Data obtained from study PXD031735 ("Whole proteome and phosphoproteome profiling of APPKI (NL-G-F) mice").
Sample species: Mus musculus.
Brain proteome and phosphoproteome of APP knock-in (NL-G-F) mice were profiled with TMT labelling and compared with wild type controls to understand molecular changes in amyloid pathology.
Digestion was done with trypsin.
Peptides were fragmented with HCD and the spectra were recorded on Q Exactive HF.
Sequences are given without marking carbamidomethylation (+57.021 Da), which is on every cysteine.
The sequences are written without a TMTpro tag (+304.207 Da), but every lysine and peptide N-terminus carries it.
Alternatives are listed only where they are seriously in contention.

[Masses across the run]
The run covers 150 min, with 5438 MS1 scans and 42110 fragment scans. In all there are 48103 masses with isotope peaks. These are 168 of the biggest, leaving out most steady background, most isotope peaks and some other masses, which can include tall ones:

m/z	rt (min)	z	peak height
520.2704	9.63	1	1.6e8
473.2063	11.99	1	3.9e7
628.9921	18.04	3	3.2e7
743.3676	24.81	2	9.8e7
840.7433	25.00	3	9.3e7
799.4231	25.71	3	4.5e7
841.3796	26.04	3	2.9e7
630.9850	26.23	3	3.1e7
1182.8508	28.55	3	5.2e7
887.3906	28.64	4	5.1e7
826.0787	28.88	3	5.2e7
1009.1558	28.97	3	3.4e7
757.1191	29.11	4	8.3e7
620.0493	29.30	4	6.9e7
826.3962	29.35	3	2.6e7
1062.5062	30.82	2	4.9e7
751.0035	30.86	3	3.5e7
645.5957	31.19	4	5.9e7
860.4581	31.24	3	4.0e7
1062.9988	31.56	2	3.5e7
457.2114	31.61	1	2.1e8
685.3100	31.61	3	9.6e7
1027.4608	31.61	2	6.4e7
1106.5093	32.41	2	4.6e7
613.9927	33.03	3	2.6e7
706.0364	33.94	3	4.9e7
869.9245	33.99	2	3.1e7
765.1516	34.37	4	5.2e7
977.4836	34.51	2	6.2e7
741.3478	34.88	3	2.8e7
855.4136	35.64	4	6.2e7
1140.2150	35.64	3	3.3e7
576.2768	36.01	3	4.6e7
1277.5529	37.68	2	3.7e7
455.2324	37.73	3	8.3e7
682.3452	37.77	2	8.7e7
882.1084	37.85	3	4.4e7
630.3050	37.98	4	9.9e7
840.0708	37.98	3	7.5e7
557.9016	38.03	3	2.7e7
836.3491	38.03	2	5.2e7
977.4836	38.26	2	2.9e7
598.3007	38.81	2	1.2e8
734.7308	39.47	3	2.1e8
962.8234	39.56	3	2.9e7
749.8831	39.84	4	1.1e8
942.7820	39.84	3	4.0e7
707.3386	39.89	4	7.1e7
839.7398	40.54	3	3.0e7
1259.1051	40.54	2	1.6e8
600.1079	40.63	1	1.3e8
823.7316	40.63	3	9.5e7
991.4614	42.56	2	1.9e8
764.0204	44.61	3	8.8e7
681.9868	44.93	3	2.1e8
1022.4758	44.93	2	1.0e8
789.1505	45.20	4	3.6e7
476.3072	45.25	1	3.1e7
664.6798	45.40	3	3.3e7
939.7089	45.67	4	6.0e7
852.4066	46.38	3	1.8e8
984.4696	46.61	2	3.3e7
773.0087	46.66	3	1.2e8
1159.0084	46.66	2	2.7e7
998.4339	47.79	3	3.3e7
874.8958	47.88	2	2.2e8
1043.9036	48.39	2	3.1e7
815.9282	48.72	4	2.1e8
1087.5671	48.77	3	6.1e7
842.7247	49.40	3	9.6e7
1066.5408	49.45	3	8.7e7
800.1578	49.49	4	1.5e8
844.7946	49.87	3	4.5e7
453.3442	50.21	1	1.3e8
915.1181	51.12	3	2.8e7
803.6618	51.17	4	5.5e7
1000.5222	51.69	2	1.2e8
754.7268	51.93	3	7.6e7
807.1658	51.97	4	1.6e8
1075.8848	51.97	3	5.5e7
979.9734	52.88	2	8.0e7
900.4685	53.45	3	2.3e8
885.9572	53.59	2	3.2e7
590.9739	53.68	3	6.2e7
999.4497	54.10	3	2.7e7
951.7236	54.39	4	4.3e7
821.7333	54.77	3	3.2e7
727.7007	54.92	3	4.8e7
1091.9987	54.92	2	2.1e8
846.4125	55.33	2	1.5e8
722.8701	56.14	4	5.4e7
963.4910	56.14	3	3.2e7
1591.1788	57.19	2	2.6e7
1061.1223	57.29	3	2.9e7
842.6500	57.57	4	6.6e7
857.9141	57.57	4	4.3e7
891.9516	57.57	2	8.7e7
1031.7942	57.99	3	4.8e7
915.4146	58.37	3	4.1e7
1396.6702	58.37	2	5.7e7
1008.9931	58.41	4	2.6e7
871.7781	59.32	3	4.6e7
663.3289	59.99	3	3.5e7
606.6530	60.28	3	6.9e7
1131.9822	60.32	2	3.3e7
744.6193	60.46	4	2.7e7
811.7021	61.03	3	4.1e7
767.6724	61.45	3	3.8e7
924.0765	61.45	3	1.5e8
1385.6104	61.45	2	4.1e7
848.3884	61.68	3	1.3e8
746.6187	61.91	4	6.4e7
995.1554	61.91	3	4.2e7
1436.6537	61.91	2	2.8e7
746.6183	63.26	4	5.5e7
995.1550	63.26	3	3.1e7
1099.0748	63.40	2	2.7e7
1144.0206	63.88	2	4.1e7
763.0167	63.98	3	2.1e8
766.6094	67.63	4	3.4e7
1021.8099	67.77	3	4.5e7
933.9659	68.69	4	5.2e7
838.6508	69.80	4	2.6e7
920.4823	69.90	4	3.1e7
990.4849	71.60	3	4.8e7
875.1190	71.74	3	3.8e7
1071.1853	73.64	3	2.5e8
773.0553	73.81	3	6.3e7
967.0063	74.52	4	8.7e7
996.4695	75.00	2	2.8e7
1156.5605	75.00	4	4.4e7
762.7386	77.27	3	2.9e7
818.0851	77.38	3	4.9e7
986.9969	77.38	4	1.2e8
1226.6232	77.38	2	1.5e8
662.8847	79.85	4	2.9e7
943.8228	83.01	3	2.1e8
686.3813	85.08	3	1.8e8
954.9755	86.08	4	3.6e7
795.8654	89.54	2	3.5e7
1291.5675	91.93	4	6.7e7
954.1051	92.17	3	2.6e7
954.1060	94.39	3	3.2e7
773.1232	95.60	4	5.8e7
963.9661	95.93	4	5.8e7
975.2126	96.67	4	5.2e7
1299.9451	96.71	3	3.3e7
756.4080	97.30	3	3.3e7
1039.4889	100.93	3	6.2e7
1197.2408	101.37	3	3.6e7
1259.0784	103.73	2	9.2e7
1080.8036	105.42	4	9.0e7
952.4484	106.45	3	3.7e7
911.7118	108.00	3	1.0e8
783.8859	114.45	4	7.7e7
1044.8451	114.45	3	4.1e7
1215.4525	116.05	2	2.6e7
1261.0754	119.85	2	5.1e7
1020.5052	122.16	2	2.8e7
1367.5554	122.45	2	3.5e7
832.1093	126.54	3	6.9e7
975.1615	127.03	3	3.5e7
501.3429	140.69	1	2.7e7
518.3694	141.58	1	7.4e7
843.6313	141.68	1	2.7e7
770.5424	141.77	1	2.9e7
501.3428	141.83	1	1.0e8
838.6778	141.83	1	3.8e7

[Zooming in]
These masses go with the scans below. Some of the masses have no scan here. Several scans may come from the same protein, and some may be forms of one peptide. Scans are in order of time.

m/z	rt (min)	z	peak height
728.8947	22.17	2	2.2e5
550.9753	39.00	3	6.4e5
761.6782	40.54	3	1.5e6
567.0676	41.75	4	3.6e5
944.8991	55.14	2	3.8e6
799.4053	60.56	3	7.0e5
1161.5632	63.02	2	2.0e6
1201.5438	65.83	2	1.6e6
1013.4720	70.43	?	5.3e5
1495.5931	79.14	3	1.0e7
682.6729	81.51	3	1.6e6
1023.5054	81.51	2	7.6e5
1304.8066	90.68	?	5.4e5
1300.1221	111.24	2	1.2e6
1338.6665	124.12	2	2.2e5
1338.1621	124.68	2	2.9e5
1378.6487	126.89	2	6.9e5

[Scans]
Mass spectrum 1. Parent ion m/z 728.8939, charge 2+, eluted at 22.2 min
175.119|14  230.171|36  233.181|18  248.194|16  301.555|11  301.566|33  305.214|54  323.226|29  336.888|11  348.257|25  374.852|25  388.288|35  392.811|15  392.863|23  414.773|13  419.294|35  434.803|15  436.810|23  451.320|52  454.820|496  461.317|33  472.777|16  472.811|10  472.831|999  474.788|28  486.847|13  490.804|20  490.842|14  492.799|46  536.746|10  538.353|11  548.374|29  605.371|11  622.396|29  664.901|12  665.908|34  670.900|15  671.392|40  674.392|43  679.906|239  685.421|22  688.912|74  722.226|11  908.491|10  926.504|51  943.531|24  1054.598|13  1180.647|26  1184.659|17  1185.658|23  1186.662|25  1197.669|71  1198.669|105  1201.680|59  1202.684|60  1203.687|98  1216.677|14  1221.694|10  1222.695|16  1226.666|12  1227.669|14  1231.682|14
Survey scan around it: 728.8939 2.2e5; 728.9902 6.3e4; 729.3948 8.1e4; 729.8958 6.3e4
Peak identities:
mz,ion
451.32,y1
538.35,y2
685.42,y3
461.32,b1
605.37,b3
674.39,b4-H3PO4
908.49,b6-H3PO4
679.91,precursor-H3PO4^2
305.21,intact tag
Peptide call: RSGS[+79.9663]FSK
Posterior probability: 0.85
Other possibilities: RS[+79.9663]GSFSK (0.05)

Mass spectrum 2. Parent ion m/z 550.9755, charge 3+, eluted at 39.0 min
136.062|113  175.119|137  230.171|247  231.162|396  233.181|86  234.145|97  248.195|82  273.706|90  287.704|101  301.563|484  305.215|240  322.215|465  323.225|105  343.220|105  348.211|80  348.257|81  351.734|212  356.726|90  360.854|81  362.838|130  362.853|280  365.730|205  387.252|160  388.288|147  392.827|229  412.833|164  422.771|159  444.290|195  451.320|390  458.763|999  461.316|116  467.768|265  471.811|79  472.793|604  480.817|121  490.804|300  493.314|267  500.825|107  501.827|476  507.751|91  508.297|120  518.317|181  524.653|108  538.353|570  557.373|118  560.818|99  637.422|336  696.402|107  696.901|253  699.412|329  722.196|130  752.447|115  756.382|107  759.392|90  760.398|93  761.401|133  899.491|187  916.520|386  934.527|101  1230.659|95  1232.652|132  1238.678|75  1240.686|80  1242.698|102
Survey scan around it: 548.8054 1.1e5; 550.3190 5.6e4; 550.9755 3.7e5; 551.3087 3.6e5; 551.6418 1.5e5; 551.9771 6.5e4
Peak identities:
mz,ion
451.32,y1
538.35,y2
637.42,y3
752.45,y4
461.32,b1
231.16,b1^2
287.70,b2^2
507.75,b6^2
557.37,b2-NH3
322.22,b3-H3PO4^2
365.73,b4-H3PO4^2
916.52,b6-H3PO4
458.76,b6-H3PO4^2
508.30,b7-H3PO4^2
518.32,precursor-H3PO4^3
305.22,intact tag
Peptide call: RLS[+79.9663]SADVSK
Posterior probability: 0.95

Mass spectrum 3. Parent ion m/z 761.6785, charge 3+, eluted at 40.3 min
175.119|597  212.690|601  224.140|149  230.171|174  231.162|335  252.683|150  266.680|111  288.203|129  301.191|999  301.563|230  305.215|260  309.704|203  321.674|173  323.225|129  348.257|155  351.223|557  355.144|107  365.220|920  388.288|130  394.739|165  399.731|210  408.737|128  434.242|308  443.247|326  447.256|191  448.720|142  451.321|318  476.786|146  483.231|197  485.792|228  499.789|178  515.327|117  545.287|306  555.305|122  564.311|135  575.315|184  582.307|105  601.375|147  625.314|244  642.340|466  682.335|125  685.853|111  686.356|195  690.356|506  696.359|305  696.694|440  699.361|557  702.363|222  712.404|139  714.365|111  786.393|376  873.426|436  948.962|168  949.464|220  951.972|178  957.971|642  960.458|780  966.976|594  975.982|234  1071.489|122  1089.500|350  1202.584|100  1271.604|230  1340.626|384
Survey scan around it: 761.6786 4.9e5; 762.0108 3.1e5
Peak identities:
mz,ion
175.12,y1
288.20,y2
545.29,y4
642.34,y5
321.67,y5^2
786.39,y7
873.43,y8
960.46,y9
1089.50,y10
1202.58,y11
231.16,b1^2
266.68,b2^2
625.31,y5-NH3
1071.49,y10-H2O
1271.60,y12-H3PO4
515.33,b2-NH3
601.38,b3-H3PO4
301.19,b3-H3PO4^2
365.22,b4-H3PO4^2
408.74,b5-H3PO4^2
448.72,b5-H2O^2
355.14,PPC internal
305.22,intact tag
Peptide call: RAS[+79.9663]QSS[+79.9663]LESSSGPPCIR
Posterior probability: 0.70
Other possibilities: RAS[+79.9663]QS[+79.9663]SLESSSGPPCIR (0.25)

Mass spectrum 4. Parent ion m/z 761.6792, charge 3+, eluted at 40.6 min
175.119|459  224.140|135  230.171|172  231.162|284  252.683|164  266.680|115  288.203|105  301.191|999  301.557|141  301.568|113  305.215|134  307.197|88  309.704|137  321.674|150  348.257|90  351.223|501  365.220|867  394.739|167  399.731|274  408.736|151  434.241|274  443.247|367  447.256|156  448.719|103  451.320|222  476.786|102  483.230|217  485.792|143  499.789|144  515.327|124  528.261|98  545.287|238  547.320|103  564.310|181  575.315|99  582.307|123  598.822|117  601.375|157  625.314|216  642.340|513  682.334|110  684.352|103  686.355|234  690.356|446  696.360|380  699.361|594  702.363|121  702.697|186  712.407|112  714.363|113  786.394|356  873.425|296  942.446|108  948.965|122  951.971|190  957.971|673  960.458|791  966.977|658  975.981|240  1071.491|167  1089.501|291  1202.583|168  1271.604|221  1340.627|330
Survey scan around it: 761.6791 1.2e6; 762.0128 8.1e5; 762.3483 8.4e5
Peak identities:
mz,ion
175.12,y1
288.20,y2
545.29,y4
642.34,y5
321.67,y5^2
786.39,y7
873.43,y8
960.46,y9
1089.50,y10
1202.58,y11
231.16,b1^2
266.68,b2^2
528.26,y4-NH3
625.31,y5-NH3
942.45,y9-H2O
1071.49,y10-H2O
1271.60,y12-H3PO4
515.33,b2-NH3
601.38,b3-H3PO4
301.19,b3-H3PO4^2
365.22,b4-H3PO4^2
408.74,b5-H3PO4^2
448.72,b5-H2O^2
305.22,intact tag
Peptide call: RAS[+79.9663]QSS[+79.9663]LESSSGPPCIR
Posterior probability: 0.85
Other possibilities: RAS[+79.9663]QS[+79.9663]SLESSSGPPCIR (0.15)

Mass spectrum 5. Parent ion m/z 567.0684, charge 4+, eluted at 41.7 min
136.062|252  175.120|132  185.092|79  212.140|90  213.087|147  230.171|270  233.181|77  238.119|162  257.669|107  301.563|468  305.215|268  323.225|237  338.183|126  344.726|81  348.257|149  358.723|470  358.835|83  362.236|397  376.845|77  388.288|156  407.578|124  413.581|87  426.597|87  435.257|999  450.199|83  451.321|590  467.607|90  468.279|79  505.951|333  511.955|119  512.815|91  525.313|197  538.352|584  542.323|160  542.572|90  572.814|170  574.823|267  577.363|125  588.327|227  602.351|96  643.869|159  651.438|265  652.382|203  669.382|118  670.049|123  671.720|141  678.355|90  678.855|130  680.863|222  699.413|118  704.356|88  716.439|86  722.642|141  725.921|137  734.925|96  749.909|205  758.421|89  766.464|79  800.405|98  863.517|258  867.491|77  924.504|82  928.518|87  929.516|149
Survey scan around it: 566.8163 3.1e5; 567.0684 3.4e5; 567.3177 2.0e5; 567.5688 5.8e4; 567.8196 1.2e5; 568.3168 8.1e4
Peak identities:
mz,ion
451.32,y1
538.35,y2
651.44,y3
766.46,y4
863.52,y5
362.24,b1
716.44,b4
358.72,b4^2
407.58,b9^3
725.92,y11-H3PO4^2
699.41,b4-NH3
525.31,b7-NH3^2
602.35,b9-NH3^2
652.38,b10-H3PO4^2
758.42,b12-H3PO4^2
542.32,precursor-H3PO4^4
305.22,intact tag
542.57,precursor-H3PO4^4 iso1
Peptide call: GPTRPPRPGT[+79.9663]PDLSK picked at isotope +1
Posterior probability: 0.99

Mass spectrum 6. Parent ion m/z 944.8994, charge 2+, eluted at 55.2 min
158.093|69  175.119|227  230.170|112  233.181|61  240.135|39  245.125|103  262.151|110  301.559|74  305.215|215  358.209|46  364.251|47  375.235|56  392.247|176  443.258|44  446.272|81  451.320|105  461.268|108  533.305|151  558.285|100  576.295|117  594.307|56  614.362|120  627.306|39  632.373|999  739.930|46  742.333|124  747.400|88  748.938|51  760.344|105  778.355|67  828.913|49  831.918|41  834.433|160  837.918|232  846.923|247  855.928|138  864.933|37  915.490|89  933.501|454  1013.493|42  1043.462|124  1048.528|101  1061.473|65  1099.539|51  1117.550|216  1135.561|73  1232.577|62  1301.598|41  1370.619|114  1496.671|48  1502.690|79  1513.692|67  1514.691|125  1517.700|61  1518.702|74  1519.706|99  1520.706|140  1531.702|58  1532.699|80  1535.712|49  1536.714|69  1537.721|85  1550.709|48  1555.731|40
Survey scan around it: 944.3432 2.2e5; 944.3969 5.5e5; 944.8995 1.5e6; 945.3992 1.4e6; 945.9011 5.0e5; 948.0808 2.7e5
Peak identities:
mz,ion
175.12,y1
262.15,y2
375.24,y3
446.27,y4
533.31,y5
632.37,y6
747.40,y7
834.43,y8
933.50,y9
1048.53,y10
392.25,b1
158.09,y1-NH3
245.13,y2-NH3
358.21,y3-NH3
614.36,y6-H2O
915.49,y9-H2O
1117.55,y11-H3PO4
1232.58,y12-H3PO4
461.27,b2-H3PO4
576.30,b3-H3PO4
364.25,a1
305.22,intact tag
Peptide call: SS[+79.9663]DS[+79.9663]DVSDVSAISR
Posterior probability: 0.95

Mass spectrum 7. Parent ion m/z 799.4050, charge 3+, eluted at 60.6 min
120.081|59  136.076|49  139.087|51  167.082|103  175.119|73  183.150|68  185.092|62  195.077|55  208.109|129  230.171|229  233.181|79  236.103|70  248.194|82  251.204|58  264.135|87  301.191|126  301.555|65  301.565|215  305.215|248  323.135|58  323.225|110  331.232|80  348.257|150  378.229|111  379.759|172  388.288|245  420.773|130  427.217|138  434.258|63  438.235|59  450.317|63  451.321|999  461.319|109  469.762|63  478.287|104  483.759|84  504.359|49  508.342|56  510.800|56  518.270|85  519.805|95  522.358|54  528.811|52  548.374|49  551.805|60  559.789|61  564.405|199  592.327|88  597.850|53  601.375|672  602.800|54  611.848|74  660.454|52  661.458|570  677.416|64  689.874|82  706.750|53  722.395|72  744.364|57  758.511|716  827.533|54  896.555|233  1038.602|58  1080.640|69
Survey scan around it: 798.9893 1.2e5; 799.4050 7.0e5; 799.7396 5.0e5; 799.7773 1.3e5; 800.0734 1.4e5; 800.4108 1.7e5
Peak identities:
mz,ion
451.32,y1
564.41,y2
661.46,y3
331.23,y3^2
758.51,y4
379.76,y4^2
461.32,b1
427.22,b5^2
483.76,b6^2
827.53,y5-H3PO4
601.38,b3-H3PO4
301.19,b3-H3PO4^2
378.23,b5-H3PO4^2
478.29,b7-H3PO4^2
518.27,b7-H2O^2
551.81,b8-H3PO4^2
504.36,a2
167.08,PS-H2O internal
185.09,PS internal
305.22,intact tag
Peptide call: RAS[+79.9663]PGLSM[+15.9949]PSSS[+79.9663]PPIK
Posterior probability: 0.80
Other possibilities: RAS[+79.9663]PGLSM[+15.9949]PSS[+79.9663]SPPIK (0.10); RAS[+79.9663]PGLSM[+15.9949]PS[+79.9663]SSPPIK (0.10)

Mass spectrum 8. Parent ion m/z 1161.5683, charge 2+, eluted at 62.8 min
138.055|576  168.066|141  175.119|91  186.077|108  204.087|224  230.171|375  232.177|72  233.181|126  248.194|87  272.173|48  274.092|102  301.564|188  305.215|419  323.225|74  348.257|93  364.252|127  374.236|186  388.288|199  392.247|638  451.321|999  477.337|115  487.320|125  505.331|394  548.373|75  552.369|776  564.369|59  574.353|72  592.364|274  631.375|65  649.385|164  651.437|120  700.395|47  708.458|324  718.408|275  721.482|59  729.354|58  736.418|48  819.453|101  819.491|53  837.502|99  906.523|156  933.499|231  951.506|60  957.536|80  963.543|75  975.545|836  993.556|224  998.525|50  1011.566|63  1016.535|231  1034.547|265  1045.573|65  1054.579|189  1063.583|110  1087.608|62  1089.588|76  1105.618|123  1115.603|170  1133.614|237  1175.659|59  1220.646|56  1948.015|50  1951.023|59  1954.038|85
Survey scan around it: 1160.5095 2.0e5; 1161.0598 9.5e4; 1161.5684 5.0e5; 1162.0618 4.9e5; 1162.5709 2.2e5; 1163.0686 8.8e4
Peak identities:
mz,ion
451.32,y1
552.37,y2
651.44,y3
708.46,y4
837.50,y5
392.25,b1
505.33,b2
592.36,b3
649.39,b4
736.42,b5
951.51,b7
819.49,y5-H2O
906.52,y6-H3PO4
993.56,y7-H3PO4
487.32,b2-H2O
574.35,b3-H2O
631.38,b4-H2O
718.41,b5-H2O
819.45,b6-H2O
933.50,b7-H2O
1034.55,b8-H3PO4
1133.61,b9-H3PO4
1220.65,b10-H3PO4
364.25,a1
477.34,a2
564.37,a3
305.22,intact tag
Peptide call: SLSGSTNT[+79.9663]VSS[+79.9663]EGVTK
Posterior probability: 0.80
Other possibilities: SLSGST[+79.9663]NTVSS[+79.9663]EGVTK (0.05); none of these (0.15)

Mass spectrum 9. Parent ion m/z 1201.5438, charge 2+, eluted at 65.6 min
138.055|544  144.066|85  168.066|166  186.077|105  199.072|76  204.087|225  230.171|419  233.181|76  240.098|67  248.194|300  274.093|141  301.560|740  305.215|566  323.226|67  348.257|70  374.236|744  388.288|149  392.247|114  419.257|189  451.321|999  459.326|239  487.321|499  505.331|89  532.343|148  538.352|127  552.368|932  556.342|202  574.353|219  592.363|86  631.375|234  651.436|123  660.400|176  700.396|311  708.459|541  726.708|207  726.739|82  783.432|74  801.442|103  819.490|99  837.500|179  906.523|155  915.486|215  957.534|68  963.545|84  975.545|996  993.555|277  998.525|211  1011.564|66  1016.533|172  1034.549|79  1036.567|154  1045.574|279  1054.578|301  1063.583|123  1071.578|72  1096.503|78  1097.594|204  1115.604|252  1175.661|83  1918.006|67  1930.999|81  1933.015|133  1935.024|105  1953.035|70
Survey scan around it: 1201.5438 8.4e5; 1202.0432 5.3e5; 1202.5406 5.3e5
Peak identities:
mz,ion
451.32,y1
552.37,y2
651.44,y3
708.46,y4
837.50,y5
392.25,b1
505.33,b2
592.36,b3
819.49,y5-H2O
906.52,y6-H3PO4
993.56,y7-H3PO4
487.32,b2-H2O
574.35,b3-H2O
631.38,b4-H2O
305.22,intact tag
Peptide call: SLSGS[+79.9663]T[+79.9663]NTVSS[+79.9663]EGVTK
Posterior probability: 0.25
Other possibilities: SLSGS[+79.9663]TNT[+79.9663]VSS[+79.9663]EGVTK (0.20); SLSGS[+79.9663]TNTVS[+79.9663]S[+79.9663]EGVTK (0.10); SLS[+79.9663]GS[+79.9663]TNTVSS[+79.9663]EGVTK (0.05); none of these (0.40)

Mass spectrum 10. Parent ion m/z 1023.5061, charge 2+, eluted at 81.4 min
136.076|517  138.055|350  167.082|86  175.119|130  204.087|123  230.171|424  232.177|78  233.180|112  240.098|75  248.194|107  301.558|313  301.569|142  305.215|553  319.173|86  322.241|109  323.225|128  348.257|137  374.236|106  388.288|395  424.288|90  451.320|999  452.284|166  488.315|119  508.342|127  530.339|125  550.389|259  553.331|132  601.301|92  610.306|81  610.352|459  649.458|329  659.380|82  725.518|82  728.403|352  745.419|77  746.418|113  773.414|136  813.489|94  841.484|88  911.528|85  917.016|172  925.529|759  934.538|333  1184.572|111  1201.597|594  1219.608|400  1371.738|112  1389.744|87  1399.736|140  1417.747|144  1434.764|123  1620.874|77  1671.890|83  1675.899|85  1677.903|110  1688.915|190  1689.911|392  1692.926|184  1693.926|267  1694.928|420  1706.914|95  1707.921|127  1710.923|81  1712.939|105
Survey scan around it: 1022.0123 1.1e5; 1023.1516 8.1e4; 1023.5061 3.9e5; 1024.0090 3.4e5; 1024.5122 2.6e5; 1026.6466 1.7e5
Peak identities:
mz,ion
451.32,y1
550.39,y2
649.46,y3
530.34,b2-H3PO4
610.31,b2-H2O
659.38,b3-H3PO4
305.22,intact tag
Peptide call: S[+79.9663]RES[+79.9663]LNMDVVK
Posterior probability: 0.90

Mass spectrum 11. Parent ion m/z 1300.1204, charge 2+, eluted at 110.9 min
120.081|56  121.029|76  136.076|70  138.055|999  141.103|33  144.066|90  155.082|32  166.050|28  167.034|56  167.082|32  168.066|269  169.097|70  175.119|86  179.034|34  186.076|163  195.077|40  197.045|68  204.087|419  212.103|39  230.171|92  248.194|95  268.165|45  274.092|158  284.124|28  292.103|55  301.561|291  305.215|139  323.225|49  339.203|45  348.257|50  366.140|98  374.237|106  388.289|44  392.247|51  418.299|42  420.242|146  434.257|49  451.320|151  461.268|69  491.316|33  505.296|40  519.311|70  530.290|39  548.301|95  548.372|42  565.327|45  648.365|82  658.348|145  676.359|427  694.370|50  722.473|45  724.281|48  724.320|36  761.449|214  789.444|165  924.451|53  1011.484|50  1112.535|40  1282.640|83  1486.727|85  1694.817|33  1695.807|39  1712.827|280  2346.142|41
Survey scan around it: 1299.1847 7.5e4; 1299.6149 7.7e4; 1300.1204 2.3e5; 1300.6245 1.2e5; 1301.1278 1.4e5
Peak identities:
mz,ion
175.12,y1
924.45,y9
1011.48,y10
1112.54,y11
1282.64,y13
1486.73,y15
1712.83,y17
392.25,b1
1694.82,y17-H2O
1695.81,y17-NH3
461.27,b2-H3PO4
548.30,b3-H3PO4
676.36,b4-H3PO4
789.44,b5-H3PO4
284.12,PEG internal
339.20,QIP internal
120.08,imm F
136.08,imm Y
305.22,intact tag
Peptide call: SS[+79.9663]SQIPEGFGLTSGGSNYSLAR
Posterior probability: 0.40
Other possibilities: SSS[+79.9663]QIPEGFGLTSGGSNYSLAR (0.35); S[+79.9663]SSQIPEGFGLTSGGSNYSLAR (0.20)

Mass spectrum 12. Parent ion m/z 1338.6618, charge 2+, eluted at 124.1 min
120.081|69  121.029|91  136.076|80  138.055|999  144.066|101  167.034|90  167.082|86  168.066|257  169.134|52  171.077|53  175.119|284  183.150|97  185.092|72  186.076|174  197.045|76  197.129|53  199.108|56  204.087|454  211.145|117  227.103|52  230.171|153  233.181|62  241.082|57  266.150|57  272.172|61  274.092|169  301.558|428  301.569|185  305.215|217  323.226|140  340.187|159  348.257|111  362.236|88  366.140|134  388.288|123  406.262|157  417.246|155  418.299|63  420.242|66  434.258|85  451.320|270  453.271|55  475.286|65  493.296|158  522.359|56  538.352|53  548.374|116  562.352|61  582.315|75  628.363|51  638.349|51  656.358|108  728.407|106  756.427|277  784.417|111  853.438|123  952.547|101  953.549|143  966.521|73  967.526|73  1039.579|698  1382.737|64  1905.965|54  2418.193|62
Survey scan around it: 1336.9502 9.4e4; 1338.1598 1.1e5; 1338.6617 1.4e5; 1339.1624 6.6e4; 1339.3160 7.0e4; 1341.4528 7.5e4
Peak identities:
mz,ion
175.12,y1
417.25,y3
756.43,y6
952.55,y8
1039.58,y9
406.26,b1
493.30,b2
656.36,b3
784.42,b4
475.29,b2-H2O
638.35,b3-H2O
853.44,b5-H3PO4
966.52,b6-H3PO4
628.36,a3
340.19,PLE internal
453.27,PLEL internal
582.32,PLELE internal
136.08,imm Y
305.22,intact tag
953.55,y8 iso1
967.53,b6-H3PO4 iso1
Peptide call: TSYQS[+79.9663]LTELNDSPVPLELER picked at isotope +1
Posterior probability: 0.80
Other possibilities: TSYQSLT[+79.9663]ELNDSPVPLELER picked at isotope +1 (0.10); TSYQS[+79.9663]LTELN[+0.9840]DSPVPLELER (0.05)

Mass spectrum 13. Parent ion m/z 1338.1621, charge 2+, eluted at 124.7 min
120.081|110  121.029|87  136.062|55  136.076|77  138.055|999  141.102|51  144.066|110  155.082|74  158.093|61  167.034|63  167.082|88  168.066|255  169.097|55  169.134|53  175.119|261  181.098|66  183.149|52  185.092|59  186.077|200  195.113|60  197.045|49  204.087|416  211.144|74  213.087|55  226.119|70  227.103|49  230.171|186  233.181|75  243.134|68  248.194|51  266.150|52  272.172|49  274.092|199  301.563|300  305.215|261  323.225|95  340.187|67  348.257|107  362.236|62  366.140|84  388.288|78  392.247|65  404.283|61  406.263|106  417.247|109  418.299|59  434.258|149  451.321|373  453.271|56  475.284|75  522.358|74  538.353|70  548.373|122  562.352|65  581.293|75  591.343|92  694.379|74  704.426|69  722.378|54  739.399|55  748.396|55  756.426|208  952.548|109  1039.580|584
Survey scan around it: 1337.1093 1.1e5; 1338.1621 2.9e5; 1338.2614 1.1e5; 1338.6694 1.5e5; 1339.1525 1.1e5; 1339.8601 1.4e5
Peak identities:
mz,ion
175.12,y1
417.25,y3
756.43,y6
952.55,y8
1039.58,y9
406.26,b1
158.09,y1-NH3
739.40,y6-NH3
475.28,b2-H3PO4
340.19,PLE internal
453.27,PLEL internal
136.08,imm Y
305.22,intact tag
Peptide call: TS[+79.9663]YQSLTELNDSPVPLELER
Posterior probability: 0.40
Other possibilities: TSYQS[+79.9663]LTELNDSPVPLELER (0.25); TSY[+79.9663]QSLTELNDSPVPLELER (0.15); none of these (0.20)

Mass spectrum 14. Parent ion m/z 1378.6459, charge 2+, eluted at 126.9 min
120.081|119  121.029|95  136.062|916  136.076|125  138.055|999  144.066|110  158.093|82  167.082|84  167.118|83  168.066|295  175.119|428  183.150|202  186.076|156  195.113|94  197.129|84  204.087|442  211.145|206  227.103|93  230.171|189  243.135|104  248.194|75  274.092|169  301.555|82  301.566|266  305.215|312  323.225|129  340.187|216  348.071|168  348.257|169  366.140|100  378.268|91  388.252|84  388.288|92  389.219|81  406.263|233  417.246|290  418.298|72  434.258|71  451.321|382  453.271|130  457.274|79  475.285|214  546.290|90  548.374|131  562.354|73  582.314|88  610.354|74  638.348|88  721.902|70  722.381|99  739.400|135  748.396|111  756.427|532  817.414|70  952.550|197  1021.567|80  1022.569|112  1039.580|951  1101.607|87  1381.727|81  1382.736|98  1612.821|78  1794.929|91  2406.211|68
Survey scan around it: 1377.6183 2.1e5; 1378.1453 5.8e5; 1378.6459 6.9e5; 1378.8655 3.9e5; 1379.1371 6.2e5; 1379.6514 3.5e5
Peak identities:
mz,ion
175.12,y1
417.25,y3
546.29,y4
756.43,y6
952.55,y8
1039.58,y9
1381.73,y12
406.26,b1
158.09,y1-NH3
739.40,y6-NH3
1021.57,y9-H2O
475.29,b2-H3PO4
638.35,b3-H3PO4
378.27,a1
340.19,PLE internal
453.27,PLEL internal
582.31,PLELE internal
136.08,imm Y
305.22,intact tag
1022.57,y9-H2O iso1
1382.74,y12 iso1
Peptide call: TS[+79.9663]YQS[+79.9663]LTELNDSPVPLELER picked at isotope +1
Posterior probability: 0.45
Other possibilities: TS[+79.9663]YQSLT[+79.9663]ELNDSPVPLELER picked at isotope +1 (0.30); TSYQS[+79.9663]LT[+79.9663]ELNDSPVPLELER picked at isotope +1 (0.10); TS[+79.9663]Y[+79.9663]QSLTELNDSPVPLELER picked at isotope +1 (0.05)

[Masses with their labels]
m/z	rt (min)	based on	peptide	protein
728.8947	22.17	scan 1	RSGS[+79.9663]FSK (site uncertain)	Klc1
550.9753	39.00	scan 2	RLS[+79.9663]SADVSK	Stxbp5l
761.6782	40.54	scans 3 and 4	RAS[+79.9663]QSS[+79.9663]LESSSGPPCIR (site uncertain)	Rims1
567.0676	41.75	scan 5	GPTRPPRPGT[+79.9663]PDLSK picked at isotope +1	Wdr7
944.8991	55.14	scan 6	SS[+79.9663]DS[+79.9663]DVSDVSAISR	Rims1
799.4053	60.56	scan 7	RAS[+79.9663]PGLSM[+15.9949]PSSS[+79.9663]PPIK (site uncertain)	Klf3
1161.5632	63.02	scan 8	SLSGSTNT[+79.9663]VSS[+79.9663]EGVTK (site uncertain)	Stxbp5l
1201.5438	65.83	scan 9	SLSGS[+79.9663]T[+79.9663]NTVSS[+79.9663]EGVTK (only a guess)	Stxbp5l, if the peptide is right
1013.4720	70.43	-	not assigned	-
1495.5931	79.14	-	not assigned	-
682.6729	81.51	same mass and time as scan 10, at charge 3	S[+79.9663]RES[+79.9663]LNMDVVK	Klc1
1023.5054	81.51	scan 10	S[+79.9663]RES[+79.9663]LNMDVVK	Klc1
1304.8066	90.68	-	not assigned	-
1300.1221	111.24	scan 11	SS[+79.9663]SQIPEGFGLTSGGSNYSLAR (site uncertain)	Wdr7
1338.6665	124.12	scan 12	TSYQS[+79.9663]LTELNDSPVPLELER picked at isotope +1 (modification uncertain)	Stxbp5l
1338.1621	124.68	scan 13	TS[+79.9663]YQSLTELNDSPVPLELER (site uncertain)	Stxbp5l
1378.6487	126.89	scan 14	TS[+79.9663]YQS[+79.9663]LTELNDSPVPLELER picked at isotope +1 (site uncertain)	Stxbp5l

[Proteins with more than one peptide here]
- Scans 1 and 10: 2 peptides of Kinesin light chain (Klc1, A0A5F8MPZ2). These scans cover residues 521-531 and 558-564 of its 637 residues.
- Scans 2, 8, 12, 13 and 14: 3 peptides of Syntaxin-binding protein 5-like (Stxbp5l, Q5DQR4). These scans cover residues 588-603, 723-742 and 768-776 of its 1185 residues. Scan 9 may belong here too.
- Scans 3, 4 and 6: 2 peptides of Regulating synaptic membrane exocytosis protein 1 (Rims1, Q99NE5). These scans cover residues 1110-1123 and 1446-1462 of its 1463 residues.
- Scans 5 and 11: 2 peptides of WD repeat-containing protein 7 (Wdr7, Q920I9). These scans cover residues 917-931 and 1151-1172 of its 1489 residues.